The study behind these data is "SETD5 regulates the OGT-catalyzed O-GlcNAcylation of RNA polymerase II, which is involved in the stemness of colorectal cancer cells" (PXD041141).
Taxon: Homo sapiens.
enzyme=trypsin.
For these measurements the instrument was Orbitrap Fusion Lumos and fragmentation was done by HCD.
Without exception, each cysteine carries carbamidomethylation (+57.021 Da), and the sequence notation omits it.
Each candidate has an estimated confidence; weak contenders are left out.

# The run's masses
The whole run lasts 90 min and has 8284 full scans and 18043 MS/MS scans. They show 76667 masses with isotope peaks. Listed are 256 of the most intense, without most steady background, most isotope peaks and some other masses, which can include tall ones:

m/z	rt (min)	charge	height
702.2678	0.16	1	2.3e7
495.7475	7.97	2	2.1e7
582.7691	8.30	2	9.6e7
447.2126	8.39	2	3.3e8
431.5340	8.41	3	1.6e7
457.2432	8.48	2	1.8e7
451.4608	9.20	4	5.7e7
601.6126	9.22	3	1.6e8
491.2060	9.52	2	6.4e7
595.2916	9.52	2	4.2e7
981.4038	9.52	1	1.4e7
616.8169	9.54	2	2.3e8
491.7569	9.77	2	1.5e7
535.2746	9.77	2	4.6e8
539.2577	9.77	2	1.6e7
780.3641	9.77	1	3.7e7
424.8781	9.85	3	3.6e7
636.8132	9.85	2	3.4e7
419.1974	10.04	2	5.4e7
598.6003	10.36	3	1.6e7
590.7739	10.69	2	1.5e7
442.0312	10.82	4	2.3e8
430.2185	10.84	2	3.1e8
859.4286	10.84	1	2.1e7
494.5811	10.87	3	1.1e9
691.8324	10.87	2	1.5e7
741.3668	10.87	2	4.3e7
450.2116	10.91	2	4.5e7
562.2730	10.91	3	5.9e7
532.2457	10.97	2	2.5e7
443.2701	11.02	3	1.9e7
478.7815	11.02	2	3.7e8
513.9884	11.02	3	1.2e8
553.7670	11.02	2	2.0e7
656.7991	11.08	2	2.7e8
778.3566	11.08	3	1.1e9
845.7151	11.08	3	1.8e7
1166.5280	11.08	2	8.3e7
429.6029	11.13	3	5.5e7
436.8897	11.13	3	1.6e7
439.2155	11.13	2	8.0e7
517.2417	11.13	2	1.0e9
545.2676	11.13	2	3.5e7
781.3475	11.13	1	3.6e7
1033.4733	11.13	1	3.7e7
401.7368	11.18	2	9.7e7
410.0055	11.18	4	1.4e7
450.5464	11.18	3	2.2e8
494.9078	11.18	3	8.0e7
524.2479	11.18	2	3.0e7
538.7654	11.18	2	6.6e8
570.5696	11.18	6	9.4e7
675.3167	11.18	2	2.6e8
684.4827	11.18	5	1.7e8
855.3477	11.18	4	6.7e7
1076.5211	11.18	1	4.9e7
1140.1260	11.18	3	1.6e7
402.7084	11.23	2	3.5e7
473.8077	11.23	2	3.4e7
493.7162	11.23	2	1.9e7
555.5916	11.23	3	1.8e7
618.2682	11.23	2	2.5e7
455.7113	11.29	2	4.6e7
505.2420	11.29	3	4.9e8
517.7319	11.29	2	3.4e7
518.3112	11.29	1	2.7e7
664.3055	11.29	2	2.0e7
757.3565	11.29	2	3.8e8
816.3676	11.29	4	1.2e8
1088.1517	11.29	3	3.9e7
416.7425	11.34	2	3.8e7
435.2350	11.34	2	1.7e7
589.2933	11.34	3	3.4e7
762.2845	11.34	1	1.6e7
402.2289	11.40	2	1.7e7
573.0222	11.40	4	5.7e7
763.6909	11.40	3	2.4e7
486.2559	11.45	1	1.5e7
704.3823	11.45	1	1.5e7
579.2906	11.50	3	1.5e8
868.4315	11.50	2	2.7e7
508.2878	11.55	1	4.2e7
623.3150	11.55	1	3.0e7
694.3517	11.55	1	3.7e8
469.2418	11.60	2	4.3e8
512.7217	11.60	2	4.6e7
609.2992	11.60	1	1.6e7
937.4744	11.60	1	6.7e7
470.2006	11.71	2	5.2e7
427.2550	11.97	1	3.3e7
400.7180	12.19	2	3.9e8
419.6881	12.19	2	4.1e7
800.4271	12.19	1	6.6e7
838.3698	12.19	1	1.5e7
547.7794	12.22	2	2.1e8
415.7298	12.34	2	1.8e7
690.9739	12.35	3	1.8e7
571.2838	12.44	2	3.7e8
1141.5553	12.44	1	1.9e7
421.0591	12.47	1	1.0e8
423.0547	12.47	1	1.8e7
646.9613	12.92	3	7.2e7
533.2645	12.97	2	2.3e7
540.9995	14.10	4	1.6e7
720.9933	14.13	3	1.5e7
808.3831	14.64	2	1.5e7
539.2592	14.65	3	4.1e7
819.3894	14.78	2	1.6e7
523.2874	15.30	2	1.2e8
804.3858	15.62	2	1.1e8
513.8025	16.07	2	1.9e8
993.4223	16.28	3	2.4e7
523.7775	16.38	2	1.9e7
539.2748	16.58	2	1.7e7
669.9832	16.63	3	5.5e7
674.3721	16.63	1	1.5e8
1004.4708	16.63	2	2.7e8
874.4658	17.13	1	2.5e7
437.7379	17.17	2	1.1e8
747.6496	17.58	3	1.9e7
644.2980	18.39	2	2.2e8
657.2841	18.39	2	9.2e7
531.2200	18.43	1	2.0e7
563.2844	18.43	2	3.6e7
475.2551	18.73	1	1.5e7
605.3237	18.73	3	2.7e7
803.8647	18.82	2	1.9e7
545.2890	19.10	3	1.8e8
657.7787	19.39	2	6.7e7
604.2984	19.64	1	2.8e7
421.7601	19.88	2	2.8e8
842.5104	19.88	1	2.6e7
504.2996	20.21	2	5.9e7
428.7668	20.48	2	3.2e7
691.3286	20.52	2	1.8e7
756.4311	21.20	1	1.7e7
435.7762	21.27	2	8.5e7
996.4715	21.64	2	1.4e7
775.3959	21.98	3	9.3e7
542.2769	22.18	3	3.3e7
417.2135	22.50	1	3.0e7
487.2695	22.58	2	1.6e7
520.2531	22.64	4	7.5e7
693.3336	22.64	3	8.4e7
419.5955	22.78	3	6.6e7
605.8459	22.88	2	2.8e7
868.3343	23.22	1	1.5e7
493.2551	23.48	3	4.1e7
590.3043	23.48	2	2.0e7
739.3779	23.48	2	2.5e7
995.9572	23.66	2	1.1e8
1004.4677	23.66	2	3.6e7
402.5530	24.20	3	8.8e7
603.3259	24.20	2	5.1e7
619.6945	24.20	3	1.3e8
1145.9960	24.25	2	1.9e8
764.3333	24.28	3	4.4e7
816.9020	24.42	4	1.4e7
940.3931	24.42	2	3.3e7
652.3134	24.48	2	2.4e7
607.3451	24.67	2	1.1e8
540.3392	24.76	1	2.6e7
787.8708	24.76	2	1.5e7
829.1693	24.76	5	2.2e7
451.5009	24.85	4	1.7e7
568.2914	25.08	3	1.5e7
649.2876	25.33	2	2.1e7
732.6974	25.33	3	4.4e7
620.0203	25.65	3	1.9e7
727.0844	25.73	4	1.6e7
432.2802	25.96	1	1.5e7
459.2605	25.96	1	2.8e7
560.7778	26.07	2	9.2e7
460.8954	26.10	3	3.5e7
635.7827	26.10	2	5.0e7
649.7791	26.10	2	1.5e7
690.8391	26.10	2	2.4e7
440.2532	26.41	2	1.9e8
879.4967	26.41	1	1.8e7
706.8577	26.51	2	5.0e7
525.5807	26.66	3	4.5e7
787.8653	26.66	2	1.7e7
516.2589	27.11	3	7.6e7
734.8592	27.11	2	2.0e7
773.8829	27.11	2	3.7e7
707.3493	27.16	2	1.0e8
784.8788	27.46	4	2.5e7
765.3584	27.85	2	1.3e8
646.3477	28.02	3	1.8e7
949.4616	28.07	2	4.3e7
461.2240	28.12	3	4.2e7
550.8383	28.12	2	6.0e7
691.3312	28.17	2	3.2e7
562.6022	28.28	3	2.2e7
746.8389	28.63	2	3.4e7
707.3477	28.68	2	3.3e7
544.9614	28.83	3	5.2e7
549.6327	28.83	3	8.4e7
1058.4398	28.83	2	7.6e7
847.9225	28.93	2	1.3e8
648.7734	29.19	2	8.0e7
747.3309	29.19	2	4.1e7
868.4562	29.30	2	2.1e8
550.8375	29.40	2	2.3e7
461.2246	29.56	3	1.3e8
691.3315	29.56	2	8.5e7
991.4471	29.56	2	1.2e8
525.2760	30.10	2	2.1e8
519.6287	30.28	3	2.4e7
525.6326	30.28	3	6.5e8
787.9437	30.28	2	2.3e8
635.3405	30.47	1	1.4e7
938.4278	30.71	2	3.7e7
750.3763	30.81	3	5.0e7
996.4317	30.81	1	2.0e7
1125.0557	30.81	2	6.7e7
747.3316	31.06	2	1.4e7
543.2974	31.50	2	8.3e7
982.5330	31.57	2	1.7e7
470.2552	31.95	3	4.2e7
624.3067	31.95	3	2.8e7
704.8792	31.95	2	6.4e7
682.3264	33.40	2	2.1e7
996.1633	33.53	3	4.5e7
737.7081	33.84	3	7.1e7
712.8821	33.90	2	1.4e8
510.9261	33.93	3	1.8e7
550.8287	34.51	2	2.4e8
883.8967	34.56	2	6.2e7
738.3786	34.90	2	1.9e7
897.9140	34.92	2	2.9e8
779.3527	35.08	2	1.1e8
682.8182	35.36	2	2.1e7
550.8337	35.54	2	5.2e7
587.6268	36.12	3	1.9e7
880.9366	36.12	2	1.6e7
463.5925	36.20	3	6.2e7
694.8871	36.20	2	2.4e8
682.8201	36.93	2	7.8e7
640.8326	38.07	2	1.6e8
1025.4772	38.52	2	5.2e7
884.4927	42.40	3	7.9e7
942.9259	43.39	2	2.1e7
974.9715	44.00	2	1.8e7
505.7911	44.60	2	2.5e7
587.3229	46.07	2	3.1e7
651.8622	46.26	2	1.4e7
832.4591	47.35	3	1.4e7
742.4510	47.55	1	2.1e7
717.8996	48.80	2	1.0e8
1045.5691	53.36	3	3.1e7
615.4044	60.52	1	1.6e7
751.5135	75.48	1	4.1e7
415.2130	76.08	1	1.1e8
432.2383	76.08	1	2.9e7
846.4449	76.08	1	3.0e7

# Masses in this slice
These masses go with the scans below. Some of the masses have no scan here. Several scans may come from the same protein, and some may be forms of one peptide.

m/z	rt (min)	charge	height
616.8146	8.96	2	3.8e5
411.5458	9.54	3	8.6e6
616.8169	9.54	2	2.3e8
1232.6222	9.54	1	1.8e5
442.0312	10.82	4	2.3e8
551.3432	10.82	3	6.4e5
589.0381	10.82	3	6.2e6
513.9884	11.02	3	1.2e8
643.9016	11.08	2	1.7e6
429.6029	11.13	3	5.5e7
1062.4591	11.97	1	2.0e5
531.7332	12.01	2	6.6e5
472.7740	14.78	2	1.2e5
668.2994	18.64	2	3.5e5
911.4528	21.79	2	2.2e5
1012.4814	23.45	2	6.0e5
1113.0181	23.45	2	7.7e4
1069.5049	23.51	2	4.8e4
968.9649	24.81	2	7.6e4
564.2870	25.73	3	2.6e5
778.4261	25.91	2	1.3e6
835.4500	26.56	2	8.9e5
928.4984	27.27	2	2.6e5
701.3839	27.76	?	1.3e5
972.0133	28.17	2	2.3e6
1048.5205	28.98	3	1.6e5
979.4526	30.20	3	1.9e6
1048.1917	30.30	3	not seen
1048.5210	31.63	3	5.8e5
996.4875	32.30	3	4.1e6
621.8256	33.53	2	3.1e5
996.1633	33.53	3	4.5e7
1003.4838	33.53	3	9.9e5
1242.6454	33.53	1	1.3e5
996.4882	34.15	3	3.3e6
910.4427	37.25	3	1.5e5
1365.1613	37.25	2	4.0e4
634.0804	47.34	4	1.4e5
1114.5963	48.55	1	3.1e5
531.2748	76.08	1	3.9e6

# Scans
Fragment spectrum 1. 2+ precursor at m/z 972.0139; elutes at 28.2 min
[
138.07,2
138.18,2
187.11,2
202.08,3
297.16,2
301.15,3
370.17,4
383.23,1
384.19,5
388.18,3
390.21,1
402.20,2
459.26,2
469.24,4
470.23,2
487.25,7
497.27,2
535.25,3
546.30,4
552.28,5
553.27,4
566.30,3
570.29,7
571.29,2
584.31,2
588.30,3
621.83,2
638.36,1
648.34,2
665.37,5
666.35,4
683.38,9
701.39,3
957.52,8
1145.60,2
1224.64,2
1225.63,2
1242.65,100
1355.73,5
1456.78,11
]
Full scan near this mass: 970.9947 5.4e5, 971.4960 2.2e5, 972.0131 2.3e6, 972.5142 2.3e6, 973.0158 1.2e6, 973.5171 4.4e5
Explained peaks: y3 390.21, y5 546.30, y9 957.52, y11 1145.60, y12 1242.65, y12^2 621.83, y13 1355.73, y14 1456.78, b2 187.11, b4 388.18, b5 487.25, b6 588.30, b7 701.39, y12-H2O 1224.64, y12-NH3 1225.63, b4-H2O 370.17, b5-H2O 469.24, b5-NH3 470.23, b6-H2O 570.29, b7-H2O 683.38, a5 459.26, internal SN 202.08, internal VSN 301.15, internal SNVT 402.20
Call: SVSNVTIPSTPQSVGVNTR, 99%
Protein: Histone-lysine N-methyltransferase SETD5 (SETD5, Q9C0A6)

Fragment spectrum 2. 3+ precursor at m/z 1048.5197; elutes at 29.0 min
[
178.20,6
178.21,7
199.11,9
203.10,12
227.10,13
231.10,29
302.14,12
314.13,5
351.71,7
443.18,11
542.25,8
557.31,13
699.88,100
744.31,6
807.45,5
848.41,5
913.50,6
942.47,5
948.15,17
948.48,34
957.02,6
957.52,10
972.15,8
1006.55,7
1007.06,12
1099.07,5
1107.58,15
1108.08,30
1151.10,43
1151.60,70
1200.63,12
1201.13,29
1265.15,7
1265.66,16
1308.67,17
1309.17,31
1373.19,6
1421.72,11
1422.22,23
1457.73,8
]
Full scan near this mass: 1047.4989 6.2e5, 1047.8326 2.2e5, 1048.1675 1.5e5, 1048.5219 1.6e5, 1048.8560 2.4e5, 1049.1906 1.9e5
Explained peaks: y6^2 351.71, y10^2 557.31, y13^2 699.88, y17^2 913.50, y18^2 957.02, y19^2 1006.55, y21^2 1107.58, y22^2 1151.10, y23^2 1200.63, y24^2 1265.15, y25^2 1308.67, y26^2 1373.19, y27^2 1421.72, y27^3 948.15, b2 231.10, b3 302.14, b7 744.31, y21-NH3^2 1099.07, a2 203.10, internal TP 199.11, internal PE 227.10, internal PES 314.13, internal PESE 443.18, internal PESEV 542.25, y27^3 13C 948.48, y18^2 13C 957.52, y19^2 13C 1007.06, y21^2 13C 1108.08, y22^2 13C 1151.60, y23^2 13C 1201.13, y24^2 13C 1265.66, y25^2 13C 1309.17, y27^2 13C 1422.22
Call: TEAPESEVSN[Deamidated]SVSNVTIPSTPQSVGVNTRR, 80% or other, 20%
Protein: Histone-lysine N-methyltransferase SETD5 (SETD5, Q9C0A6), if the peptide is right

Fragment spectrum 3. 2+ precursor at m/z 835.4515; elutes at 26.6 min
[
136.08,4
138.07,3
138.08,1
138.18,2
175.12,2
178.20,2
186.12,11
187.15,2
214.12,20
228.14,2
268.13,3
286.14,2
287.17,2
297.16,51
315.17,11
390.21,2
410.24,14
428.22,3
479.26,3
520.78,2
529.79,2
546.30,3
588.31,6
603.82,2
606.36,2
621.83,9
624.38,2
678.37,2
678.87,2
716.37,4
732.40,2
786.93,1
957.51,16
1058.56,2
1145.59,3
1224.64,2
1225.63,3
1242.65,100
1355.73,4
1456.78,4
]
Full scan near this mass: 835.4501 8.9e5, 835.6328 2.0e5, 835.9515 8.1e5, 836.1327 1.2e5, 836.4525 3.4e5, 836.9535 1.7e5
Compared with scan 1, the neutral mass is about 273.12 Da lighter. Recurring here: scan 1's y3, y5, y9, y11, y12, y12^2, y13 and y14. Shifted by that mass: scan 1's b6 to 315.17 (b3 here).
Explained peaks: y1 175.12, y3 390.21, y5 546.30, y7 732.40, y9 957.51, y9^2 479.26, y10 1058.56, y10^2 529.79, y11 1145.59, y12 1242.65, y12^2 621.83, y13 1355.73, y13^2 678.37, y14 1456.78, b2 214.12, b3 315.17, y10-H2O^2 520.78, y12-H2O 1224.64, y12-NH3 1225.63, b3-H2O 297.16, b4-H2O 410.24, a2 186.12, a3 287.17, internal PST-H2O 268.13, internal PST 286.14, y13^2 13C 678.87
Call: NVTIPSTPQSVGVNTR, 99%
Protein: Histone-lysine N-methyltransferase SETD5 (SETD5, Q9C0A6)

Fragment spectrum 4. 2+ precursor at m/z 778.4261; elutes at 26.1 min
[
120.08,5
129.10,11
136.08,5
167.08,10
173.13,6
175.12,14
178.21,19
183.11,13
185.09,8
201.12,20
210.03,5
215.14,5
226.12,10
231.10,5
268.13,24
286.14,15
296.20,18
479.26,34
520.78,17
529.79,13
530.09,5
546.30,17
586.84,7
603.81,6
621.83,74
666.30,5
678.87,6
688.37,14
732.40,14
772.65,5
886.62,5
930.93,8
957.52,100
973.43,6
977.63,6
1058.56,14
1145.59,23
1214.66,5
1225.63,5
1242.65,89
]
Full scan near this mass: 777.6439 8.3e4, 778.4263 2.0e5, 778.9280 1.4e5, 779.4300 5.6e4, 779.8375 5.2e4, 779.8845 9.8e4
Relative to scan 3, this peptide measures about 114.05 Da lighter. Shared peaks include scan 3's y7, y9, y9^2, y10, y10^2, y11, y12 and y12^2.
Explained peaks: y1 175.12, y5 546.30, y7 732.40, y9 957.52, y9^2 479.26, y10 1058.56, y10^2 529.79, y11 1145.59, y12 1242.65, y12^2 621.83, b2 201.12, y10-H2O^2 520.78, y12-NH3 1225.63, b2-H2O 183.11, b3-H2O 296.20, a2 173.13, internal PS-H2O 167.08, internal PS 185.09, internal TI 215.14, internal PQ 226.12, internal PST-H2O 268.13, internal PST 286.14
Call: VTIPSTPQSVGVNTR, 99%
Protein: Histone-lysine N-methyltransferase SETD5 (SETD5, Q9C0A6)

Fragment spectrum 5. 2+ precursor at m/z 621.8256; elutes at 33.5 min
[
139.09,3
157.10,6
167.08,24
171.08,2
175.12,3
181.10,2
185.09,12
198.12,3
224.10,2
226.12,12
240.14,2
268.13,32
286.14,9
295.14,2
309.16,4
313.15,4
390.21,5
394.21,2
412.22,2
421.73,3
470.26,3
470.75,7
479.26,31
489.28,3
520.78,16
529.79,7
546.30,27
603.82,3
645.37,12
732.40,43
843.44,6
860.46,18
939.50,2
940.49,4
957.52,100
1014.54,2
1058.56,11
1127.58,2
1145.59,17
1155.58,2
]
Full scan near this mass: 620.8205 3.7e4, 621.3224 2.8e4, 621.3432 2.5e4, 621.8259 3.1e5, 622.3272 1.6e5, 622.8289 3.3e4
Compared with scan 4, this peptide measures about 313.20 Da lighter. Recurring here: that scan's y1, y5, y7, y9, y9^2, y10, y10^2 and y11.
Explained peaks: y1 175.12, y3 390.21, y4 489.28, y5 546.30, y6 645.37, y7 732.40, y8 860.46, y9 957.52, y9^2 479.26, y10 1058.56, y10^2 529.79, y11 1145.59, b2 185.09, b3 286.14, y8-NH3 843.44, y8-H2O^2 421.73, y9-H2O 939.50, y9-NH3 940.49, y9-H2O^2 470.26, y9-NH3^2 470.75, y10-H2O^2 520.78, y11-H2O 1127.58, b2-H2O 167.08, b3-H2O 268.13, a2 157.10, internal PQ-CO 198.12, internal PQ 226.12, internal PQS-H2O 295.14, internal PQS 313.15, internal PQSV 412.22
Call: PSTPQSVGVNTR, 99%
Protein: Histone-lysine N-methyltransferase SETD5 (SETD5, Q9C0A6)

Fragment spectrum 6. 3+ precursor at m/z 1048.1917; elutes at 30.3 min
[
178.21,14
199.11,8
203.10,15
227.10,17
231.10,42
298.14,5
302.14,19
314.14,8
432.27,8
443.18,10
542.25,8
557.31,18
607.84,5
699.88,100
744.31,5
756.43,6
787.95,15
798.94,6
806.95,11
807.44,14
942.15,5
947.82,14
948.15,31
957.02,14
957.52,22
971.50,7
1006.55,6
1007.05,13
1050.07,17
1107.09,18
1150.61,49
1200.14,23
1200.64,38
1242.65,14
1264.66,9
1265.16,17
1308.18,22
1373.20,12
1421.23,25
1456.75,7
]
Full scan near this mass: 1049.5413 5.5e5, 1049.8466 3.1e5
Explained peaks: y3 432.27, y10^2 557.31, y11^2 607.84, y13^2 699.88, y14^2 756.43, y15^2 806.95, y18^2 957.02, y19^2 1006.55, y20^2 1050.07, y21^2 1107.09, y22^2 1150.61, y23^2 1200.14, y24^2 1264.66, y25^2 1308.18, y27^2 1421.23, y27^3 947.82, y28^2 1456.75, y28^3 971.50, b2 231.10, b3 302.14, b7 744.31, a2 203.10, internal TP 199.11, internal PE 227.10, internal EAP 298.14, internal PES 314.14, internal PESE 443.18, internal PESEV 542.25, y15^2 13C 807.44, y27^3 13C 948.15, y18^2 13C 957.52, y19^2 13C 1007.05, y23^2 13C 1200.64, y24^2 13C 1265.16
Call: TEAPESEVSNSVSNVTIPSTPQSVGVNTRR, 99%
Protein: Histone-lysine N-methyltransferase SETD5 (SETD5, Q9C0A6)

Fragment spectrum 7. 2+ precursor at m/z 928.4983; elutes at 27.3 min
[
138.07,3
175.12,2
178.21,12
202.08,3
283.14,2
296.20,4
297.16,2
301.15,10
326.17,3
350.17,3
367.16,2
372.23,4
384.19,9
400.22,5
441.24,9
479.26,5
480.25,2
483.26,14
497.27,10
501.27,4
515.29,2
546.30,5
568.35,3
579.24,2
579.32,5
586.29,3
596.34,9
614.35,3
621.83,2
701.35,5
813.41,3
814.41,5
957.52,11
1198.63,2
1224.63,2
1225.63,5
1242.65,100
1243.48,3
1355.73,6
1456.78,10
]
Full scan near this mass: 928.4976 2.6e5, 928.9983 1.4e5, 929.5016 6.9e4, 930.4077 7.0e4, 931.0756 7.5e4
Relative to scan 1, this peptide measures about 87.03 Da lighter. Shared peaks include scan 1's y5, y9, y12, y12^2, y13 and y14. Shifted by that mass: that scan's b4 to 301.15 (b3 here), b5 to 400.22 (b4 here), b6 to 501.27 (b5 here), b7 to 614.35 (b6 here).
Explained peaks: y1 175.12, y5 546.30, y9 957.52, y9^2 479.26, y12 1242.65, y12^2 621.83, y13 1355.73, y14 1456.78, b3 301.15, b4 400.22, b5 501.27, b6 614.35, y12-H2O 1224.63, y12-NH3 1225.63, b3-H2O 283.14, b5-H2O 483.26, b6-H2O 596.34, a4 372.23, internal SN 202.08
Call: VSNVTIPSTPQSVGVNTR, 90%
Protein: Histone-lysine N-methyltransferase SETD5 (SETD5, Q9C0A6)

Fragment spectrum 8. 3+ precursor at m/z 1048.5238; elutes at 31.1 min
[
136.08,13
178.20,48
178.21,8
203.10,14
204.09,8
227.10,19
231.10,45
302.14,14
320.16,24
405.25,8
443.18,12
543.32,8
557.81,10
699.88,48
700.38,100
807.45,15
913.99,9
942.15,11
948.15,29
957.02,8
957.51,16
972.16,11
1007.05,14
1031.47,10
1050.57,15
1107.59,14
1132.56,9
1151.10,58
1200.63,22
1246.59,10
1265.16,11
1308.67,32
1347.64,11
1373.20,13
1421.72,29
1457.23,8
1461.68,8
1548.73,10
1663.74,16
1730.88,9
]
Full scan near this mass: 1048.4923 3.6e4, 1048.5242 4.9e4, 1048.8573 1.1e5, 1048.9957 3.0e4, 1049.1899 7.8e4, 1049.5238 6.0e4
Against scan 6, this peptide measures about 1.00 Da heavier. Recurring here: scan 6's b2 and b3. Shifted by that mass, divided by the ion's charge: that scan's y10^2 to 557.81, y13^2 to 700.38, y15^2 to 807.45, y18^2 to 957.51, y19^2 to 1007.05.
Explained peaks: y10^2 557.81, y13^2 700.38, y15^2 807.45, y17^2 913.99, y18^2 957.51, y19^2 1007.05, y20^2 1050.57, y21^2 1107.59, y22^2 1151.10, y23^2 1200.63, y24^2 1265.16, y25^2 1308.67, y26^2 1373.20, y27^2 1421.72, y27^3 948.15, y28^2 1457.23, b2 231.10, b3 302.14, a2 203.10, internal PE 227.10, internal PESE 443.18
Call: TEAPESEVSNSVSNVTIPSTPQSVGVN[Deamidated]TRR, 75% or TEAPESEVSNSVSNVTIPSTPQ[Deamidated]SVGVNTRR, 20%
Localization is not certain.
Protein: Histone-lysine N-methyltransferase SETD5 (SETD5, Q9C0A6)

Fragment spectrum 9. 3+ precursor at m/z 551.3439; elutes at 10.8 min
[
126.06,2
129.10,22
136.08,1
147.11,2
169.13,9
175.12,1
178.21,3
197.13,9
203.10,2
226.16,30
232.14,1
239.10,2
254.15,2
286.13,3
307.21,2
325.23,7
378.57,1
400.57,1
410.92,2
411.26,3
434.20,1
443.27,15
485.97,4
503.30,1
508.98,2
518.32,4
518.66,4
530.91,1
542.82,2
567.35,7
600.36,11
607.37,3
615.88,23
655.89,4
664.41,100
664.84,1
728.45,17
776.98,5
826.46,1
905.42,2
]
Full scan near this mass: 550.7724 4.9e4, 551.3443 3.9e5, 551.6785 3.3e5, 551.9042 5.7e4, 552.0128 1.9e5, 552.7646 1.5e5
Explained peaks: y1 147.11, y10^2 567.35, y11^2 615.88, y12^2 664.41, y12^3 443.27, y13^2 728.45, y13^3 485.97, y14^2 776.98, y14^3 518.32, b2 197.13, b3 325.23, y1-H2O 129.10, y2-H2O 226.16, y11-NH3^2 607.37, y12-NH3^2 655.89, b3-H2O 307.21, a2 169.13, y14^3 13C 518.66
Call: VPKPPPAKPSRPRPK, 90%
Protein: Histone-lysine N-methyltransferase SETD5 (SETD5, Q9C0A6)

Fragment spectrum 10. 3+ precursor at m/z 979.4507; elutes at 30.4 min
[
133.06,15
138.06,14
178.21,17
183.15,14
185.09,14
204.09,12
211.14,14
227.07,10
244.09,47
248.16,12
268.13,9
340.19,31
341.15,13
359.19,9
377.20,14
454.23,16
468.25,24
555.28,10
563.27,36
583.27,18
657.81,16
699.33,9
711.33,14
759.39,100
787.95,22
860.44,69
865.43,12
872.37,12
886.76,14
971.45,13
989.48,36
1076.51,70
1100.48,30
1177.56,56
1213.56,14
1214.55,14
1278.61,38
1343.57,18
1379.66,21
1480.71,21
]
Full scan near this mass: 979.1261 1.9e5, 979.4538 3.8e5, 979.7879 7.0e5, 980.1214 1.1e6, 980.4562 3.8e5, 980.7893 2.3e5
Explained peaks: y2 248.16, y3 377.20, y5 563.27, y7 759.39, y8 860.44, y9 989.48, y10 1076.51, y11 1177.56, y12 1278.61, y13 1379.66, y14 1480.71, b2 244.09, b3 341.15, b4 454.23, b5 583.27, b6 711.33, b12 1343.57, y3-H2O 359.19, b2-NH3 227.07, a5 555.28, internal PL-CO 183.15, internal PL 211.14, internal PLE 340.19, internal QPLE 468.25
Call: DQPLEQSN[Deamidated]SDVEITTTTSETPVGEETK, 90%
Protein: Histone-lysine N-methyltransferase SETD5 (SETD5, Q9C0A6)

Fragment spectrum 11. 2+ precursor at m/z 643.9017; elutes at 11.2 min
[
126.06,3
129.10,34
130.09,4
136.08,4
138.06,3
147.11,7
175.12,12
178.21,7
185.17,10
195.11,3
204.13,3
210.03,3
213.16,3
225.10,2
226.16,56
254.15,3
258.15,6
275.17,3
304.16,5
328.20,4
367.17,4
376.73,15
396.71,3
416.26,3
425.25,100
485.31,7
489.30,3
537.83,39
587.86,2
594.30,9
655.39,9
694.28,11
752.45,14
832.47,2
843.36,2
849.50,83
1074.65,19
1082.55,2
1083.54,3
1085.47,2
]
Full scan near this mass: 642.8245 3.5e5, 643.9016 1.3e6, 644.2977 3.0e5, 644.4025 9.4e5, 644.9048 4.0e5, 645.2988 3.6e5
Explained peaks: y1 175.12, y6 655.39, y6^2 328.20, y7 752.45, y7^2 376.73, y8 849.50, y8^2 425.25, y9^2 489.30, y10 1074.65, y10^2 537.83, b2 213.16, y8-NH3 832.47, a2 185.17, internal PP 195.11, internal PK 226.16
Call: LVPKPPPAKPSR, 99%
Protein: Histone-lysine N-methyltransferase SETD5 (SETD5, Q9C0A6)

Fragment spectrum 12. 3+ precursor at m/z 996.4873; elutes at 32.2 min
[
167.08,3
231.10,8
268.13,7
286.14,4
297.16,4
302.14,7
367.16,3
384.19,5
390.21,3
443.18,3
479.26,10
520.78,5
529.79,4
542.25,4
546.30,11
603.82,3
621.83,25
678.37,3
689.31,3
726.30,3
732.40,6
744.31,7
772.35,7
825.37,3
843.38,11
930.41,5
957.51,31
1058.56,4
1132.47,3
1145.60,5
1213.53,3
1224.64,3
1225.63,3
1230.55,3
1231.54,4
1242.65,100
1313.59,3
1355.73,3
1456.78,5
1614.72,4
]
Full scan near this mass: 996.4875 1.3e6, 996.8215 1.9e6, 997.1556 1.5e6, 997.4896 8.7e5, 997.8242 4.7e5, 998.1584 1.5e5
Against scan 6, this peptide measures about 155.11 Da lighter. Recurring here: that scan's b2, b3 and b7.
Explained peaks: y3 390.21, y5 546.30, y7 732.40, y9 957.51, y9^2 479.26, y10 1058.56, y10^2 529.79, y11 1145.60, y12 1242.65, y12^2 621.83, y13 1355.73, y13^2 678.37, y14 1456.78, b2 231.10, b3 302.14, b7 744.31, b8 843.38, b9 930.41, b11 1132.47, b12 1231.54, y10-H2O^2 520.78, y12-H2O 1224.64, y12-NH3 1225.63, b7-H2O 726.30, b8-H2O 825.37, b12-H2O 1213.53, b16-H2O 1614.72, internal PST-H2O 268.13, internal PST 286.14, internal PESE 443.18, internal PESEV 542.25
Call: TEAPESEVSN[Deamidated]SVSNVTIPSTPQSVGVNTR, 90%
Protein: Histone-lysine N-methyltransferase SETD5 (SETD5, Q9C0A6)

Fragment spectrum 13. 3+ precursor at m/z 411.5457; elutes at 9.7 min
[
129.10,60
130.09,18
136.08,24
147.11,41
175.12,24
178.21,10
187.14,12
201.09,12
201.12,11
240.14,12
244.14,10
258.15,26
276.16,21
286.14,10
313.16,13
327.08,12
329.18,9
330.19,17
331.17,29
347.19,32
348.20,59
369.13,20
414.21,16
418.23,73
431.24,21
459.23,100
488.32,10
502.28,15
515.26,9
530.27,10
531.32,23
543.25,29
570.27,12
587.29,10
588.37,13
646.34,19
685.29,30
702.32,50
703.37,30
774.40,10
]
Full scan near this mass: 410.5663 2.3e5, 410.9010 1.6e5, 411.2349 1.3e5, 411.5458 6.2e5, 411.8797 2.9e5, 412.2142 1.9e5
Explained peaks: y1 147.11, y2 276.16, y3 347.19, y4 418.23, y5 531.32, y6 646.34, y7 703.37, y8 774.40, b2 244.14, b3 331.17, b4 459.23, b5 530.27, b6 587.29, b7 702.32, y1-H2O 129.10, y1-NH3 130.09, y2-H2O 258.15, y3-H2O 329.18, b3-H2O 313.16, b6-NH3 570.27, b7-NH3 685.29, a4 431.24, a5 502.28, internal AE 201.09, internal GDI 286.14
Call: RSSQAGDIAAEK, 99%
Protein: Histone-lysine N-methyltransferase SETD5 (SETD5, Q9C0A6)

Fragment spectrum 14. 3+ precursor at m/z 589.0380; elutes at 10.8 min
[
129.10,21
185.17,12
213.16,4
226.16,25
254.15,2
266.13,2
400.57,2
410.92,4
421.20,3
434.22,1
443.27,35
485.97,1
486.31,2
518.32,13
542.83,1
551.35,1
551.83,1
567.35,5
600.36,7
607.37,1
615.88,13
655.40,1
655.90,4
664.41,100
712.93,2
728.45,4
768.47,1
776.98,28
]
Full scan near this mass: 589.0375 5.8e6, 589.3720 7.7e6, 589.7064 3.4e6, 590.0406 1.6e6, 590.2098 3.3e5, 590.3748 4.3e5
Relative to scan 9, this peptide measures about 113.08 Da heavier. The two peak together, so the shorter may have broken off the longer in the ion source. Shared peaks include that scan's y10^2, y11^2, y12^2, y13^2, y13^3, y14^2 and y14^3.
Explained peaks: y10^2 567.35, y11^2 615.88, y12^2 664.41, y13^2 728.45, y13^3 485.97, y14^2 776.98, y14^3 518.32, y15^3 551.35, b2 213.16, y1-H2O 129.10, y2-H2O 226.16, y11-NH3^2 607.37, y12-H2O^2 655.40, y12-NH3^2 655.90, y14-NH3^2 768.47, a2 185.17, y13^3 13C 486.31
Call: LVPKPPPAKPSRPRPK, 90%
Protein: Histone-lysine N-methyltransferase SETD5 (SETD5, Q9C0A6)

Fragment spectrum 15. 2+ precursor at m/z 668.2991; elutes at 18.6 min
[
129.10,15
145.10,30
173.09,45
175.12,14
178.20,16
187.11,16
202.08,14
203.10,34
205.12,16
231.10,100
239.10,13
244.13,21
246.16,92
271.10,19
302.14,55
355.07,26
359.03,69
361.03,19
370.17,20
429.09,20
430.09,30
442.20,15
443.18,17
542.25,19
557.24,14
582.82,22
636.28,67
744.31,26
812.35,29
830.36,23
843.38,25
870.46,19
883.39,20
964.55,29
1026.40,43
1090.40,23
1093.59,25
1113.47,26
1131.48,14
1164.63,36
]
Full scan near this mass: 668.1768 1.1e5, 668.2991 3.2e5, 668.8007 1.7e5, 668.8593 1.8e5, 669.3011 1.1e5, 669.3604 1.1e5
Against scan 6, this peptide measures about 1806.97 Da lighter. Shared peaks include that scan's b2, b3 and b7.
Explained peaks: y2 205.12, b2 231.10, b3 302.14, b7 744.31, b8 843.38, b11 1131.48, y2-H2O 187.11, b11-H2O 1113.47, a2 203.10, internal PESE 443.18, internal PESEV 542.25
Call: TEAPESEVSNSVS, 85% or other, 15%
Protein: Histone-lysine N-methyltransferase SETD5 (SETD5, Q9C0A6)

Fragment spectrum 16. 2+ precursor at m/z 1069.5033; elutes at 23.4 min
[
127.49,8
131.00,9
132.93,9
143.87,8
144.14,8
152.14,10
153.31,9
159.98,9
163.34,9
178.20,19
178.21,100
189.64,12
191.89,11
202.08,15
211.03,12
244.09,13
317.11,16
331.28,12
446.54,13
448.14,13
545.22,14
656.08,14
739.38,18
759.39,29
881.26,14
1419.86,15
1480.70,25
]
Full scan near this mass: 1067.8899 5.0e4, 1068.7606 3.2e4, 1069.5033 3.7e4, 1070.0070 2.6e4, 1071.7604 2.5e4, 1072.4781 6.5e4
Against scan 10, the neutral mass is about 798.34 Da lighter. Shared peaks include scan 10's y7 and y14. Shifted by that mass: that scan's b12 to 545.22 (b5 here).
Explained peaks: y7 759.39, y14 1480.70, b2 202.08, b3 317.11, b5 545.22
Call: NSDVEITTTTSETPVGEETK, 90%
Protein: Histone-lysine N-methyltransferase SETD5 (SETD5, Q9C0A6)

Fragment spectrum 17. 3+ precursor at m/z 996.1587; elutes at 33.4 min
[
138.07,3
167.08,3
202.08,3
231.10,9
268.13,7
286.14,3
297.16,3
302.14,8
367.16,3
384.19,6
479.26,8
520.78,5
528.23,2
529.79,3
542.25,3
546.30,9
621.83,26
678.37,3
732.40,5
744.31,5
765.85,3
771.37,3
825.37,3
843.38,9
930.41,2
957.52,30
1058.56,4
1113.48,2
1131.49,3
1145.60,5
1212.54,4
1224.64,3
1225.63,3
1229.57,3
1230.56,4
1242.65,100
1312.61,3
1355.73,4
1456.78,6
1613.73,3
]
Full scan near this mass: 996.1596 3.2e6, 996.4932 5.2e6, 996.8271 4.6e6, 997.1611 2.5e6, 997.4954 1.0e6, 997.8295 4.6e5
Compared with scan 12, this peptide measures about 0.99 Da lighter. Shared peaks include that scan's y10, y10^2, y11, y12, y12^2, y13, y13^2 and y14. Moved by the same mass: scan 12's b11 to 1131.49, b12 to 1230.56.
Explained peaks: y5 546.30, y7 732.40, y9 957.52, y9^2 479.26, y10 1058.56, y10^2 529.79, y11 1145.60, y12 1242.65, y12^2 621.83, y13 1355.73, y13^2 678.37, y14 1456.78, b2 231.10, b3 302.14, b5 528.23, b7 744.31, b8 843.38, b9 930.41, b11 1131.49, b12 1230.56, y10-H2O^2 520.78, y12-H2O 1224.64, y12-NH3 1225.63, b8-H2O 825.37, b11-H2O 1113.48, b12-H2O 1212.54, b16-H2O 1613.73, internal SN 202.08, internal PST-H2O 268.13, internal PST 286.14, internal PESEV 542.25
Call: TEAPESEVSNSVSNVTIPSTPQSVGVNTR, 99%
Protein: Histone-lysine N-methyltransferase SETD5 (SETD5, Q9C0A6)

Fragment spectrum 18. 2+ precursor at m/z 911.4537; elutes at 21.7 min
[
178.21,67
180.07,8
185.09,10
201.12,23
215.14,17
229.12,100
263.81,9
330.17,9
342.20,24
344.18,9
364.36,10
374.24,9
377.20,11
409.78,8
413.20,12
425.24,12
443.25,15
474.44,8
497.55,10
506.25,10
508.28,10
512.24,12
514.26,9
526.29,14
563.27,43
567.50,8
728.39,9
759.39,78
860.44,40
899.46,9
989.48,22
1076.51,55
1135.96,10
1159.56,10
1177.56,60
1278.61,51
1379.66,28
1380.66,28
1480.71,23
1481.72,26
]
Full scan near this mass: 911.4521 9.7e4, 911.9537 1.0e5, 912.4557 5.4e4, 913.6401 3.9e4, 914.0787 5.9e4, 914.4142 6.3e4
Against scan 16, this peptide measures about 316.10 Da lighter. The peaks in common include that scan's y7 and y14. Moved by the same mass: scan 16's b5 to 229.12 (b2 here).
Explained peaks: y3 377.20, y4 506.25, y5 563.27, y7 759.39, y8 860.44, y9 989.48, y10 1076.51, y11 1177.56, y12 1278.61, y13 1379.66, y14 1480.71, b2 229.12, b3 342.20, b4 443.25, y11-H2O 1159.56, b4-H2O 425.24, b5-H2O 526.29, b7-H2O 728.39, a2 201.12, internal IT 215.14, internal EIT 344.18, internal PVGEE 512.24, y13 13C 1380.66, y14 13C 1481.72
Call: VEITTTTSETPVGEETK, 99%
Protein: Histone-lysine N-methyltransferase SETD5 (SETD5, Q9C0A6)

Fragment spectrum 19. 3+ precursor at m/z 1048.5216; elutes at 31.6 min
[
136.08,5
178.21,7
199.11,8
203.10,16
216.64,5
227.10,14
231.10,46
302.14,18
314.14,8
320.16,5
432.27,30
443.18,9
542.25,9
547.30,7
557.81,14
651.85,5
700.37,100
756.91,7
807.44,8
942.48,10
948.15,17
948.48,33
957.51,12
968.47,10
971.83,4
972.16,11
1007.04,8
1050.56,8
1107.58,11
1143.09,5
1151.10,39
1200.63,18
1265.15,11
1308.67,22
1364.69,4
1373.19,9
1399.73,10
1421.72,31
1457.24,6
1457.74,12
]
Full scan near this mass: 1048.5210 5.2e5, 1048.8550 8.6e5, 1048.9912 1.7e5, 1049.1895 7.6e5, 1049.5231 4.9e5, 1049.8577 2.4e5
Compared with scan 6, the neutral mass is about 0.99 Da heavier. Recurring here: scan 6's b2, b3 and y3. Shifted by that mass, divided by the ion's charge: scan 6's y10^2 to 557.81, y13^2 to 700.37, y14^2 to 756.91, y15^2 to 807.44, y18^2 to 957.51.
Explained peaks: y3 432.27, y3^2 216.64, y4 547.30, y10^2 557.81, y12^2 651.85, y13 1399.73, y13^2 700.37, y14^2 756.91, y15^2 807.44, y18^2 957.51, y19^2 1007.04, y20^2 1050.56, y21^2 1107.58, y22^2 1151.10, y23^2 1200.63, y24^2 1265.15, y25^2 1308.67, y26^2 1373.19, y27^2 1421.72, y27^3 948.15, y28^2 1457.24, y28^3 971.83, b2 231.10, b3 302.14, y26-NH3^2 1364.69, a2 203.10, internal TP 199.11, internal PE 227.10, internal PES 314.14, internal PESE 443.18, internal PESEV 542.25, y27^3 13C 948.48, y28^3 13C 972.16, y28^2 13C 1457.74
Call: TEAPESEVSNSVSNVTIPSTPQSVGVN[Deamidated]TRR, 99%
Protein: Histone-lysine N-methyltransferase SETD5 (SETD5, Q9C0A6)

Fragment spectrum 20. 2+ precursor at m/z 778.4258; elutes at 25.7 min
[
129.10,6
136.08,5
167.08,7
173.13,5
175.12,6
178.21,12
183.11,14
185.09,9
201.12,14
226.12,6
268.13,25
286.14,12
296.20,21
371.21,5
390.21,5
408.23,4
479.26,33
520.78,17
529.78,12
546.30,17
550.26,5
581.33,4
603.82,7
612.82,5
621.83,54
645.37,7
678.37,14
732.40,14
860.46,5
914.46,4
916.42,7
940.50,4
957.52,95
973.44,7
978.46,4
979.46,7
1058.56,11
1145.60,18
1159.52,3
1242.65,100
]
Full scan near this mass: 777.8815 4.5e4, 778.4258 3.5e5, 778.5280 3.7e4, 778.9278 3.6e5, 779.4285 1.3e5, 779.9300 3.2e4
The same precursor as scan 4 and at about the same time. Shared peaks include that scan's y7, y9, y9^2, y10, y10^2, y11, y12 and y12^2.
Explained peaks: y1 175.12, y3 390.21, y5 546.30, y6 645.37, y7 732.40, y8 860.46, y9 957.52, y9^2 479.26, y10 1058.56, y10^2 529.78, y11 1145.60, y12 1242.65, y12^2 621.83, y13^2 678.37, b2 201.12, y9-NH3 940.50, y10-H2O^2 520.78, y12-H2O^2 612.82, b2-H2O 183.11, b3-H2O 296.20, b6-H2O 581.33, a2 173.13, internal PS-H2O 167.08, internal PS 185.09, internal PQ 226.12, internal PST-H2O 268.13, internal PST 286.14
Call: VTIPSTPQSVGVNTR, 99%
Protein: Histone-lysine N-methyltransferase SETD5 (SETD5, Q9C0A6)

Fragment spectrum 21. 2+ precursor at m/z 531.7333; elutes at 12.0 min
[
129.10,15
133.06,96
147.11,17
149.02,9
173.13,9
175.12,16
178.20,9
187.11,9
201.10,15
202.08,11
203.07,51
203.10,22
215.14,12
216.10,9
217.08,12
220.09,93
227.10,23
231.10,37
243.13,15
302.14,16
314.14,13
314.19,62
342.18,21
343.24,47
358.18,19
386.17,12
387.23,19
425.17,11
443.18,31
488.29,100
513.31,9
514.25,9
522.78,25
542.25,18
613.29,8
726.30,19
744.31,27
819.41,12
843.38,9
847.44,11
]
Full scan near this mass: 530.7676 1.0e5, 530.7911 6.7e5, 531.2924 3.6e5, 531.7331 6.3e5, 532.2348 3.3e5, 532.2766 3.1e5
Relative to scan 15, this peptide measures about 273.13 Da lighter. Recurring here: scan 15's b2, b3, b7 and b8.
Explained peaks: y1 133.06, y2 220.09, b2 231.10, b3 302.14, b7 744.31, b8 843.38, y2-H2O 202.08, y2-NH3 203.07, b7-H2O 726.30, a2 203.10, internal PES 314.14, internal PESE 443.18, internal PESEV 542.25
Call: TEAPESEVSN, 99%
Protein: Histone-lysine N-methyltransferase SETD5 (SETD5, Q9C0A6)

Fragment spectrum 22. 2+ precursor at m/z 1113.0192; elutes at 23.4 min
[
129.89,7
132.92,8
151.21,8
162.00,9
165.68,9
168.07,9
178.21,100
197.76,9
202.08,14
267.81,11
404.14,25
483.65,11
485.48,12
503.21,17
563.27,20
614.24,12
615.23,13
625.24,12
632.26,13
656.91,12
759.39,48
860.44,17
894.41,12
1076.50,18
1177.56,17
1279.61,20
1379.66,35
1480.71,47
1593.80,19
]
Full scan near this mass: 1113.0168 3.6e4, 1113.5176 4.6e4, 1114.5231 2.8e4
Relative to scan 16, the neutral mass is about 87.03 Da heavier. Shared peaks include scan 16's y7 and y14. Shifted by that mass: scan 16's b3 to 404.14 (b4 here), b5 to 632.26 (b6 here).
Explained peaks: y5 563.27, y7 759.39, y8 860.44, y10 1076.50, y11 1177.56, y13 1379.66, y14 1480.71, y15 1593.80, b2 202.08, b4 404.14, b5 503.21, b6 632.26, b6-H2O 614.24, b6-NH3 615.23
Call: SNSDVEITTTTSETPVGEETK, 99%
Protein: Histone-lysine N-methyltransferase SETD5 (SETD5, Q9C0A6)

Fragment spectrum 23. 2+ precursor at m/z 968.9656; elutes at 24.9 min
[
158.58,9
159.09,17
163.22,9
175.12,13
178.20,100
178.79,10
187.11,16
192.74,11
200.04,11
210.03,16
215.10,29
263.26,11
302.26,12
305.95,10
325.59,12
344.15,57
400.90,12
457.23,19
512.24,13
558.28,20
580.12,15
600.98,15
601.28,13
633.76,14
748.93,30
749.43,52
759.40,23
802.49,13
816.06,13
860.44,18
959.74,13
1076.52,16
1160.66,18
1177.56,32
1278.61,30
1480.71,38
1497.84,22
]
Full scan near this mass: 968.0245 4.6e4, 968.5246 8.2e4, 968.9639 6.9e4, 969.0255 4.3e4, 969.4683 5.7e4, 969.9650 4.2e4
Relative to scan 18, the neutral mass is about 115.02 Da heavier. Shared peaks include scan 18's y7, y8, y10, y11, y12 and y14. Moved by the same mass: scan 18's b2 to 344.15 (b3 here), b3 to 457.23 (b4 here), b4 to 558.28 (b5 here).
Explained peaks: y7 759.40, y8 860.44, y10 1076.52, y11 1177.56, y12 1278.61, y14 1480.71, b2 215.10, b3 344.15, b4 457.23, b5 558.28, a2 187.11, internal PVGEE 512.24
Call: DVEITTTTSETPVGEETK, 99%
Protein: Histone-lysine N-methyltransferase SETD5 (SETD5, Q9C0A6)

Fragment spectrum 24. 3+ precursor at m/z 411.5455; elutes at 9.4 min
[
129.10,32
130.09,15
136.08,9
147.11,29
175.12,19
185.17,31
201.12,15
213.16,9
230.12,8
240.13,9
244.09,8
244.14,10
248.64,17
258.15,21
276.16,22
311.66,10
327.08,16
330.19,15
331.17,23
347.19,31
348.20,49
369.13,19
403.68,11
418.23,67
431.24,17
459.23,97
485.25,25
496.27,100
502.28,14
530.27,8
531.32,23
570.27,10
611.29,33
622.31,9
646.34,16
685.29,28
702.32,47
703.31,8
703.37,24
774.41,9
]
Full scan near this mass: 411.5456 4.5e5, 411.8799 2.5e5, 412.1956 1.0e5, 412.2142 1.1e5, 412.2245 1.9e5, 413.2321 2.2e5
Same precursor as scan 13 and at about the same time. The peaks in common include scan 13's y1, y2, y3, y4, y5, y6, y7 and y8.
Explained peaks: y1 147.11, y2 276.16, y3 347.19, y4 418.23, y5 531.32, y6 646.34, y7 703.37, y8 774.41, b2 244.14, b3 331.17, b4 459.23, b4^2 230.12, b5 530.27, b7 702.32, y1-H2O 129.10, y1-NH3 130.09, y2-H2O 258.15, b6-NH3 570.27, b7-NH3 685.29, a4 431.24, a5 502.28, internal AGD 244.09
Call: RSSQAGDIAAEK, 99%
Protein: Histone-lysine N-methyltransferase SETD5 (SETD5, Q9C0A6)

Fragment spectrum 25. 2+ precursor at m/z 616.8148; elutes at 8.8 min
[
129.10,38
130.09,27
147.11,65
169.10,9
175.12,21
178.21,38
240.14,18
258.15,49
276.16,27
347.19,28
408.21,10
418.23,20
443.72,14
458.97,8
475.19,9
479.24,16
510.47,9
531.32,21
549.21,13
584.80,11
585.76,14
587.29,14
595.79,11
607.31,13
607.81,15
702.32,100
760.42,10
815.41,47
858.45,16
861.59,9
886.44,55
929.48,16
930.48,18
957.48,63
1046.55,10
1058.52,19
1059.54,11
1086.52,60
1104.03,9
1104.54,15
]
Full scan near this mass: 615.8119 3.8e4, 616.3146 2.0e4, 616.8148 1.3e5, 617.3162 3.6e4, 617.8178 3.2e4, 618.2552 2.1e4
Same neutral mass as scan 13, at another charge. Recurring here: that scan's b6, b7, y1, y2, y3, y4 and y5.
Explained peaks: y1 147.11, y2 276.16, y3 347.19, y4 418.23, y5 531.32, b6 587.29, b7 702.32, b8 815.41, b8^2 408.21, b9 886.44, b9^2 443.72, b10 957.48, b10^2 479.24, b11 1086.52, y1-H2O 129.10, y1-NH3 130.09, y2-H2O 258.15, y11-H2O 1058.52, a9 858.45, a10 929.48, precursor-H2O^2 607.81, a10 13C 930.48
Call: RSSQAGDIAAEK, 99%
Protein: Histone-lysine N-methyltransferase SETD5 (SETD5, Q9C0A6)

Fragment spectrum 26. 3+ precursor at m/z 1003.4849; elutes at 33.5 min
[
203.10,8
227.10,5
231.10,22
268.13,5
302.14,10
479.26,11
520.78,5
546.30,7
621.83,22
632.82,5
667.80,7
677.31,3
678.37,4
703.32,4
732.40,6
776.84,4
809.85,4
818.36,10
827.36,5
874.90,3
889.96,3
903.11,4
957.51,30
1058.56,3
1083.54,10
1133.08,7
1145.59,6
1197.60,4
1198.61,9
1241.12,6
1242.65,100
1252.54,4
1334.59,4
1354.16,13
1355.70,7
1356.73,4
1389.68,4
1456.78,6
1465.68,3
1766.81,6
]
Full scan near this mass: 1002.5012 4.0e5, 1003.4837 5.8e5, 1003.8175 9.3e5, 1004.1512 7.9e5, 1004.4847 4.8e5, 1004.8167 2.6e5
Explained peaks: none made
Call: unknown

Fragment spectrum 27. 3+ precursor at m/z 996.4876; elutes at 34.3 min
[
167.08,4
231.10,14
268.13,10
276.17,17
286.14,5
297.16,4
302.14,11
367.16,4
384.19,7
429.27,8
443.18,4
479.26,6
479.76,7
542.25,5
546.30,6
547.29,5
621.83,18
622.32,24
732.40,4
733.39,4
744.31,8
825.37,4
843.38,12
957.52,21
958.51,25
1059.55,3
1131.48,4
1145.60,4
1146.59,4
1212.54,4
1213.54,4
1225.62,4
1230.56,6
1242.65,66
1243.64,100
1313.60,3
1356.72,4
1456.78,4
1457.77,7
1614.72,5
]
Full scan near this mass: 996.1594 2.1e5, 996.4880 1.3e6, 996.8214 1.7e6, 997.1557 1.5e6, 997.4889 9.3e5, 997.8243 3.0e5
The same precursor as scan 12, but 2 min later. A modification may sit on another residue here, which would move the fragments between the two sites. Shared peaks include scan 12's b2, b3, b7 and b8.
Explained peaks: y2 276.17, y5 547.29, y7 733.39, y9 958.51, y9^2 479.76, y10 1059.55, y11 1146.59, y12 1243.64, y12^2 622.32, y13 1356.72, y14 1457.77, b2 231.10, b3 302.14, b7 744.31, b8 843.38, b11 1131.48, b12 1230.56, y12-H2O 1225.62, b8-H2O 825.37, b12-H2O 1212.54, b12-NH3 1213.54, b16-NH3 1614.72, internal PST-H2O 268.13, internal PST 286.14, internal PESE 443.18, internal PESEV 542.25
Call: TEAPESEVSNSVSNVTIPSTPQSVGVN[Deamidated]TR, 85% or TEAPESEVSNSVSNVTIPSTPQ[Deamidated]SVGVNTR, 15%
Localization is not certain.
Protein: Histone-lysine N-methyltransferase SETD5 (SETD5, Q9C0A6)

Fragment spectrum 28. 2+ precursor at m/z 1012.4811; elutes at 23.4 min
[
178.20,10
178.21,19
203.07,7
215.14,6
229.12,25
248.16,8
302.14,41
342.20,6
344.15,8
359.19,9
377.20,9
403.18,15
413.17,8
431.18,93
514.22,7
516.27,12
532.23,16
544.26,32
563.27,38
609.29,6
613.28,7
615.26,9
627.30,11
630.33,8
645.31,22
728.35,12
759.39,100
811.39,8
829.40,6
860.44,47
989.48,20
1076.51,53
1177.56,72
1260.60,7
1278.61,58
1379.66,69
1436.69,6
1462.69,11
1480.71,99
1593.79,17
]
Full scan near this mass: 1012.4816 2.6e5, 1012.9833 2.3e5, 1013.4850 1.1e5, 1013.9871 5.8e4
Relative to scan 23, this peptide measures about 87.03 Da heavier. Recurring here: scan 23's y7, y8, y10, y11, y12 and y14. Shifted by that mass: that scan's b2 to 302.14 (b3 here), b3 to 431.18 (b4 here), b4 to 544.26 (b5 here), b5 to 645.31 (b6 here).
Explained peaks: y2 248.16, y3 377.20, y5 563.27, y7 759.39, y8 860.44, y9 989.48, y10 1076.51, y11 1177.56, y12 1278.61, y13 1379.66, y14 1480.71, y15 1593.79, b2 203.07, b3 302.14, b4 431.18, b5 544.26, b6 645.31, y3-H2O 359.19, y12-H2O 1260.60, y14-H2O 1462.69, b4-H2O 413.17, b6-H2O 627.30, b7-H2O 728.35, b8-H2O 829.40, a4 403.18, a5 516.27, internal IT 215.14, internal VE 229.12, internal VEI 342.20, internal DVE 344.15, internal PVGEET 613.28
Call: SDVEITTTTSETPVGEETK, 99%
Protein: Histone-lysine N-methyltransferase SETD5 (SETD5, Q9C0A6)

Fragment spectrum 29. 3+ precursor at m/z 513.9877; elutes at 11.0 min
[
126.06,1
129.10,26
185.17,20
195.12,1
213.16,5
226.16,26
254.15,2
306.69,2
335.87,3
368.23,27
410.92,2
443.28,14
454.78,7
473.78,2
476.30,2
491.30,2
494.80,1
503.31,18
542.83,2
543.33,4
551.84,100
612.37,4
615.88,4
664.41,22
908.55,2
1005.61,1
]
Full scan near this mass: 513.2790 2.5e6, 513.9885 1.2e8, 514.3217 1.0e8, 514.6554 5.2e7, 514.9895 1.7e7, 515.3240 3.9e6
Against scan 14, this peptide measures about 225.15 Da lighter. Shared peaks include scan 14's b2. Shifted by that mass, divided by the ion's charge: scan 14's y10^2 to 454.78 (y8^2 here), y11^2 to 503.31 (y9^2 here), y12^2 to 551.84 (y10^2 here), y13^2 to 615.88 (y11^2 here), y13^3 to 410.92 (y11^3 here).
Explained peaks: y5 612.37, y5^2 306.69, y8 908.55, y8^2 454.78, y9 1005.61, y9^2 503.31, y10^2 551.84, y11^2 615.88, y11^3 410.92, y12^2 664.41, y12^3 443.28, y13^3 476.30, b2 213.16, y9-NH3^2 494.80, y10-H2O^2 542.83, y10-NH3^2 543.33, a2 185.17, internal PP 195.12, internal PK 226.16, internal PPPAK 491.30
Call: LVPKPPPAKPSRPR, 90%
Protein: Histone-lysine N-methyltransferase SETD5 (SETD5, Q9C0A6)

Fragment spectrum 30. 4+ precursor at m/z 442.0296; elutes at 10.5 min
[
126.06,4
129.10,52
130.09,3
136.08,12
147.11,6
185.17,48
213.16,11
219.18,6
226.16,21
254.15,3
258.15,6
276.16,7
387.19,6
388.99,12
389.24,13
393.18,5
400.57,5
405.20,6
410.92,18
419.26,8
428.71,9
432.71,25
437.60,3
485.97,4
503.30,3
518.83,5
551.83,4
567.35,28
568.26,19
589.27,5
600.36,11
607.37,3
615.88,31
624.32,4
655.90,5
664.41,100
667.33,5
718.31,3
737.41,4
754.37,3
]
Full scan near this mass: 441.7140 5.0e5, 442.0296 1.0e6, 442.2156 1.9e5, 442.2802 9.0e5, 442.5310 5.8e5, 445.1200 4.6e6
Same neutral mass as scan 14, in a different charge state and at about the same time. Recurring here: that scan's b2, y10^2, y11^2, y12^2 and y13^3.
Explained peaks: y1 147.11, y7^2 419.26, y9^2 518.83, y10^2 567.35, y11^2 615.88, y11^3 410.92, y12^2 664.41, y13^3 485.97, y14^4 388.99, b2 213.16, y1-H2O 129.10, y1-NH3 130.09, y2-H2O 226.16, y11-NH3^2 607.37, y12-NH3^2 655.90, a2 185.17, y14^4 13C 389.24
Call: LVPKPPPAKPSRPRPK, 99%
Protein: Histone-lysine N-methyltransferase SETD5 (SETD5, Q9C0A6)

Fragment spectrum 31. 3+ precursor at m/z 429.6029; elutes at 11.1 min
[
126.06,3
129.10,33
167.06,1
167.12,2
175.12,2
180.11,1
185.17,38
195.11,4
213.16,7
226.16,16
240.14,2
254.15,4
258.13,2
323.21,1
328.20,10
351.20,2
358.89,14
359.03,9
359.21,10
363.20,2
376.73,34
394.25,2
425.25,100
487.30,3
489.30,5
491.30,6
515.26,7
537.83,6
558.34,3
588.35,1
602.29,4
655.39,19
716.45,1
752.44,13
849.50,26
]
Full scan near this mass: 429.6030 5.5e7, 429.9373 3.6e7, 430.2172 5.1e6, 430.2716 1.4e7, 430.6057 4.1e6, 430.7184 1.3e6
The same neutral mass as scan 11, in a different charge state and at about the same time. Recurring here: scan 11's y6, y6^2, y7, y7^2, y8, y8^2, y9^2 and y10^2.
Explained peaks: y1 175.12, y3 359.21, y3^2 180.11, y4 487.30, y5 558.34, y6 655.39, y6^2 328.20, y7 752.44, y7^2 376.73, y8 849.50, y8^2 425.25, y9^2 489.30, y10^2 537.83, y10^3 358.89, b2 213.16, a2 185.17, internal PP-CO 167.12, internal PP 195.11, internal PK 226.16, internal PKP 323.21, internal PPPA 363.20, internal PPAK 394.25, internal PPPAK 491.30, internal PKPPPA 588.35
Call: LVPKPPPAKPSR, 99%
Protein: Histone-lysine N-methyltransferase SETD5 (SETD5, Q9C0A6)

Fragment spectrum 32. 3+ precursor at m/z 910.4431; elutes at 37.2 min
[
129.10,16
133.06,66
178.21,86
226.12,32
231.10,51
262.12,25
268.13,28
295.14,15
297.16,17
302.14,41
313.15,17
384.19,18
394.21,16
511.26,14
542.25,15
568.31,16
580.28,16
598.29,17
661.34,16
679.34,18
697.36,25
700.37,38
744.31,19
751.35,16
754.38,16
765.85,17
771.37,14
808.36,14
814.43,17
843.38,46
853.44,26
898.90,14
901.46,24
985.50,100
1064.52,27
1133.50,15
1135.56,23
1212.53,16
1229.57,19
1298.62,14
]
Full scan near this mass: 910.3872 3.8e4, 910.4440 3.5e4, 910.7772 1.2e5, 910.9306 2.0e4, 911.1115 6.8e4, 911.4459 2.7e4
Relative to scan 17, this peptide measures about 257.15 Da lighter. Shared peaks include that scan's b2, b3, b7 and b8. Moved by the same mass: scan 17's y9 to 700.37 (y7 here), y12 to 985.50 (y10 here).
Explained peaks: y1 133.06, y7 700.37, y10 985.50, b2 231.10, b3 302.14, b7 744.31, b8 843.38, internal PQS-H2O 295.14, internal PQS 313.15, internal PSTPQ 511.26, internal PESEV 542.25, internal PQSVGV 568.31, internal PSTPQS 598.29
Call: TEAPESEVSNSVSNVTIPSTPQSVGVN, 90%
Protein: Histone-lysine N-methyltransferase SETD5 (SETD5, Q9C0A6)

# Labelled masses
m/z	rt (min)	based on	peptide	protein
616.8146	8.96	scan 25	RSSQAGDIAAEK	SETD5
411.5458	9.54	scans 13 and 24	RSSQAGDIAAEK	SETD5
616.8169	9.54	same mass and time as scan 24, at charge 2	RSSQAGDIAAEK	SETD5
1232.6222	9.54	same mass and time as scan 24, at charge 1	RSSQAGDIAAEK	SETD5
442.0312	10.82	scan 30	LVPKPPPAKPSRPRPK	SETD5
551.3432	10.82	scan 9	VPKPPPAKPSRPRPK	SETD5
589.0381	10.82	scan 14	LVPKPPPAKPSRPRPK	SETD5
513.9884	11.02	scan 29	LVPKPPPAKPSRPR	SETD5
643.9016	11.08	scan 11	LVPKPPPAKPSR	SETD5
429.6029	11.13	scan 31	LVPKPPPAKPSR	SETD5
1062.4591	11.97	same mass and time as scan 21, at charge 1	TEAPESEVSN	SETD5
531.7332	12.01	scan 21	TEAPESEVSN	SETD5
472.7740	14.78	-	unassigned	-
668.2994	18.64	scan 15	TEAPESEVSNSVS	SETD5
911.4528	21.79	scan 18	VEITTTTSETPVGEETK	SETD5
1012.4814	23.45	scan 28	SDVEITTTTSETPVGEETK	SETD5
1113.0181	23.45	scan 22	SNSDVEITTTTSETPVGEETK	SETD5
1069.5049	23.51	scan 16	NSDVEITTTTSETPVGEETK	SETD5
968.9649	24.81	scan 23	DVEITTTTSETPVGEETK	SETD5
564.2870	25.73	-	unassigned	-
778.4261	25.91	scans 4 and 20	VTIPSTPQSVGVNTR	SETD5
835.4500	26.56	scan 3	NVTIPSTPQSVGVNTR	SETD5
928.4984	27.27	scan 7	VSNVTIPSTPQSVGVNTR	SETD5
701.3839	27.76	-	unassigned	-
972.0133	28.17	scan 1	SVSNVTIPSTPQSVGVNTR	SETD5
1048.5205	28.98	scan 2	TEAPESEVSN[Deamidated]SVSNVTIPSTPQSVGVNTRR (uncertain)	SETD5, if the peptide is right
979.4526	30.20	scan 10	DQPLEQSN[Deamidated]SDVEITTTTSETPVGEETK	SETD5
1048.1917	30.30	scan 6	TEAPESEVSNSVSNVTIPSTPQSVGVNTRR	SETD5
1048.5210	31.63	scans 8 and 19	TEAPESEVSNSVSNVTIPSTPQSVGVN[Deamidated]TRR	SETD5
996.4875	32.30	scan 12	TEAPESEVSN[Deamidated]SVSNVTIPSTPQSVGVNTR	SETD5
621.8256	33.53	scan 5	PSTPQSVGVNTR	SETD5
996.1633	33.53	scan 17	TEAPESEVSNSVSNVTIPSTPQSVGVNTR	SETD5
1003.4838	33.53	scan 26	unassigned	-
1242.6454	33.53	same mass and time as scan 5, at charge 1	PSTPQSVGVNTR	SETD5
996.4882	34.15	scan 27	TEAPESEVSNSVSNVTIPSTPQSVGVN[Deamidated]TR (site uncertain)	SETD5
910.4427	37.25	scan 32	TEAPESEVSNSVSNVTIPSTPQSVGVN	SETD5
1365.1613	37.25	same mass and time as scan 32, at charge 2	TEAPESEVSNSVSNVTIPSTPQSVGVN	SETD5
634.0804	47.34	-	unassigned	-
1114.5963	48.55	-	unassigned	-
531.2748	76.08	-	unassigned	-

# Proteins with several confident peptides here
- Scans 1, 3, 4, 5, 6, 7, 8, 9, 10, 11, 12, 13, 14, 15, 16, 17, 18, 19, 20, 21, 22, 23, 24, 25, 27, 28, 29, 30, 31 and 32: 21 peptides of Histone-lysine N-methyltransferase SETD5 (SETD5, Q9C0A6). These scans cover residues 533-616 of its 1442 residues. Scan 2 may belong here too.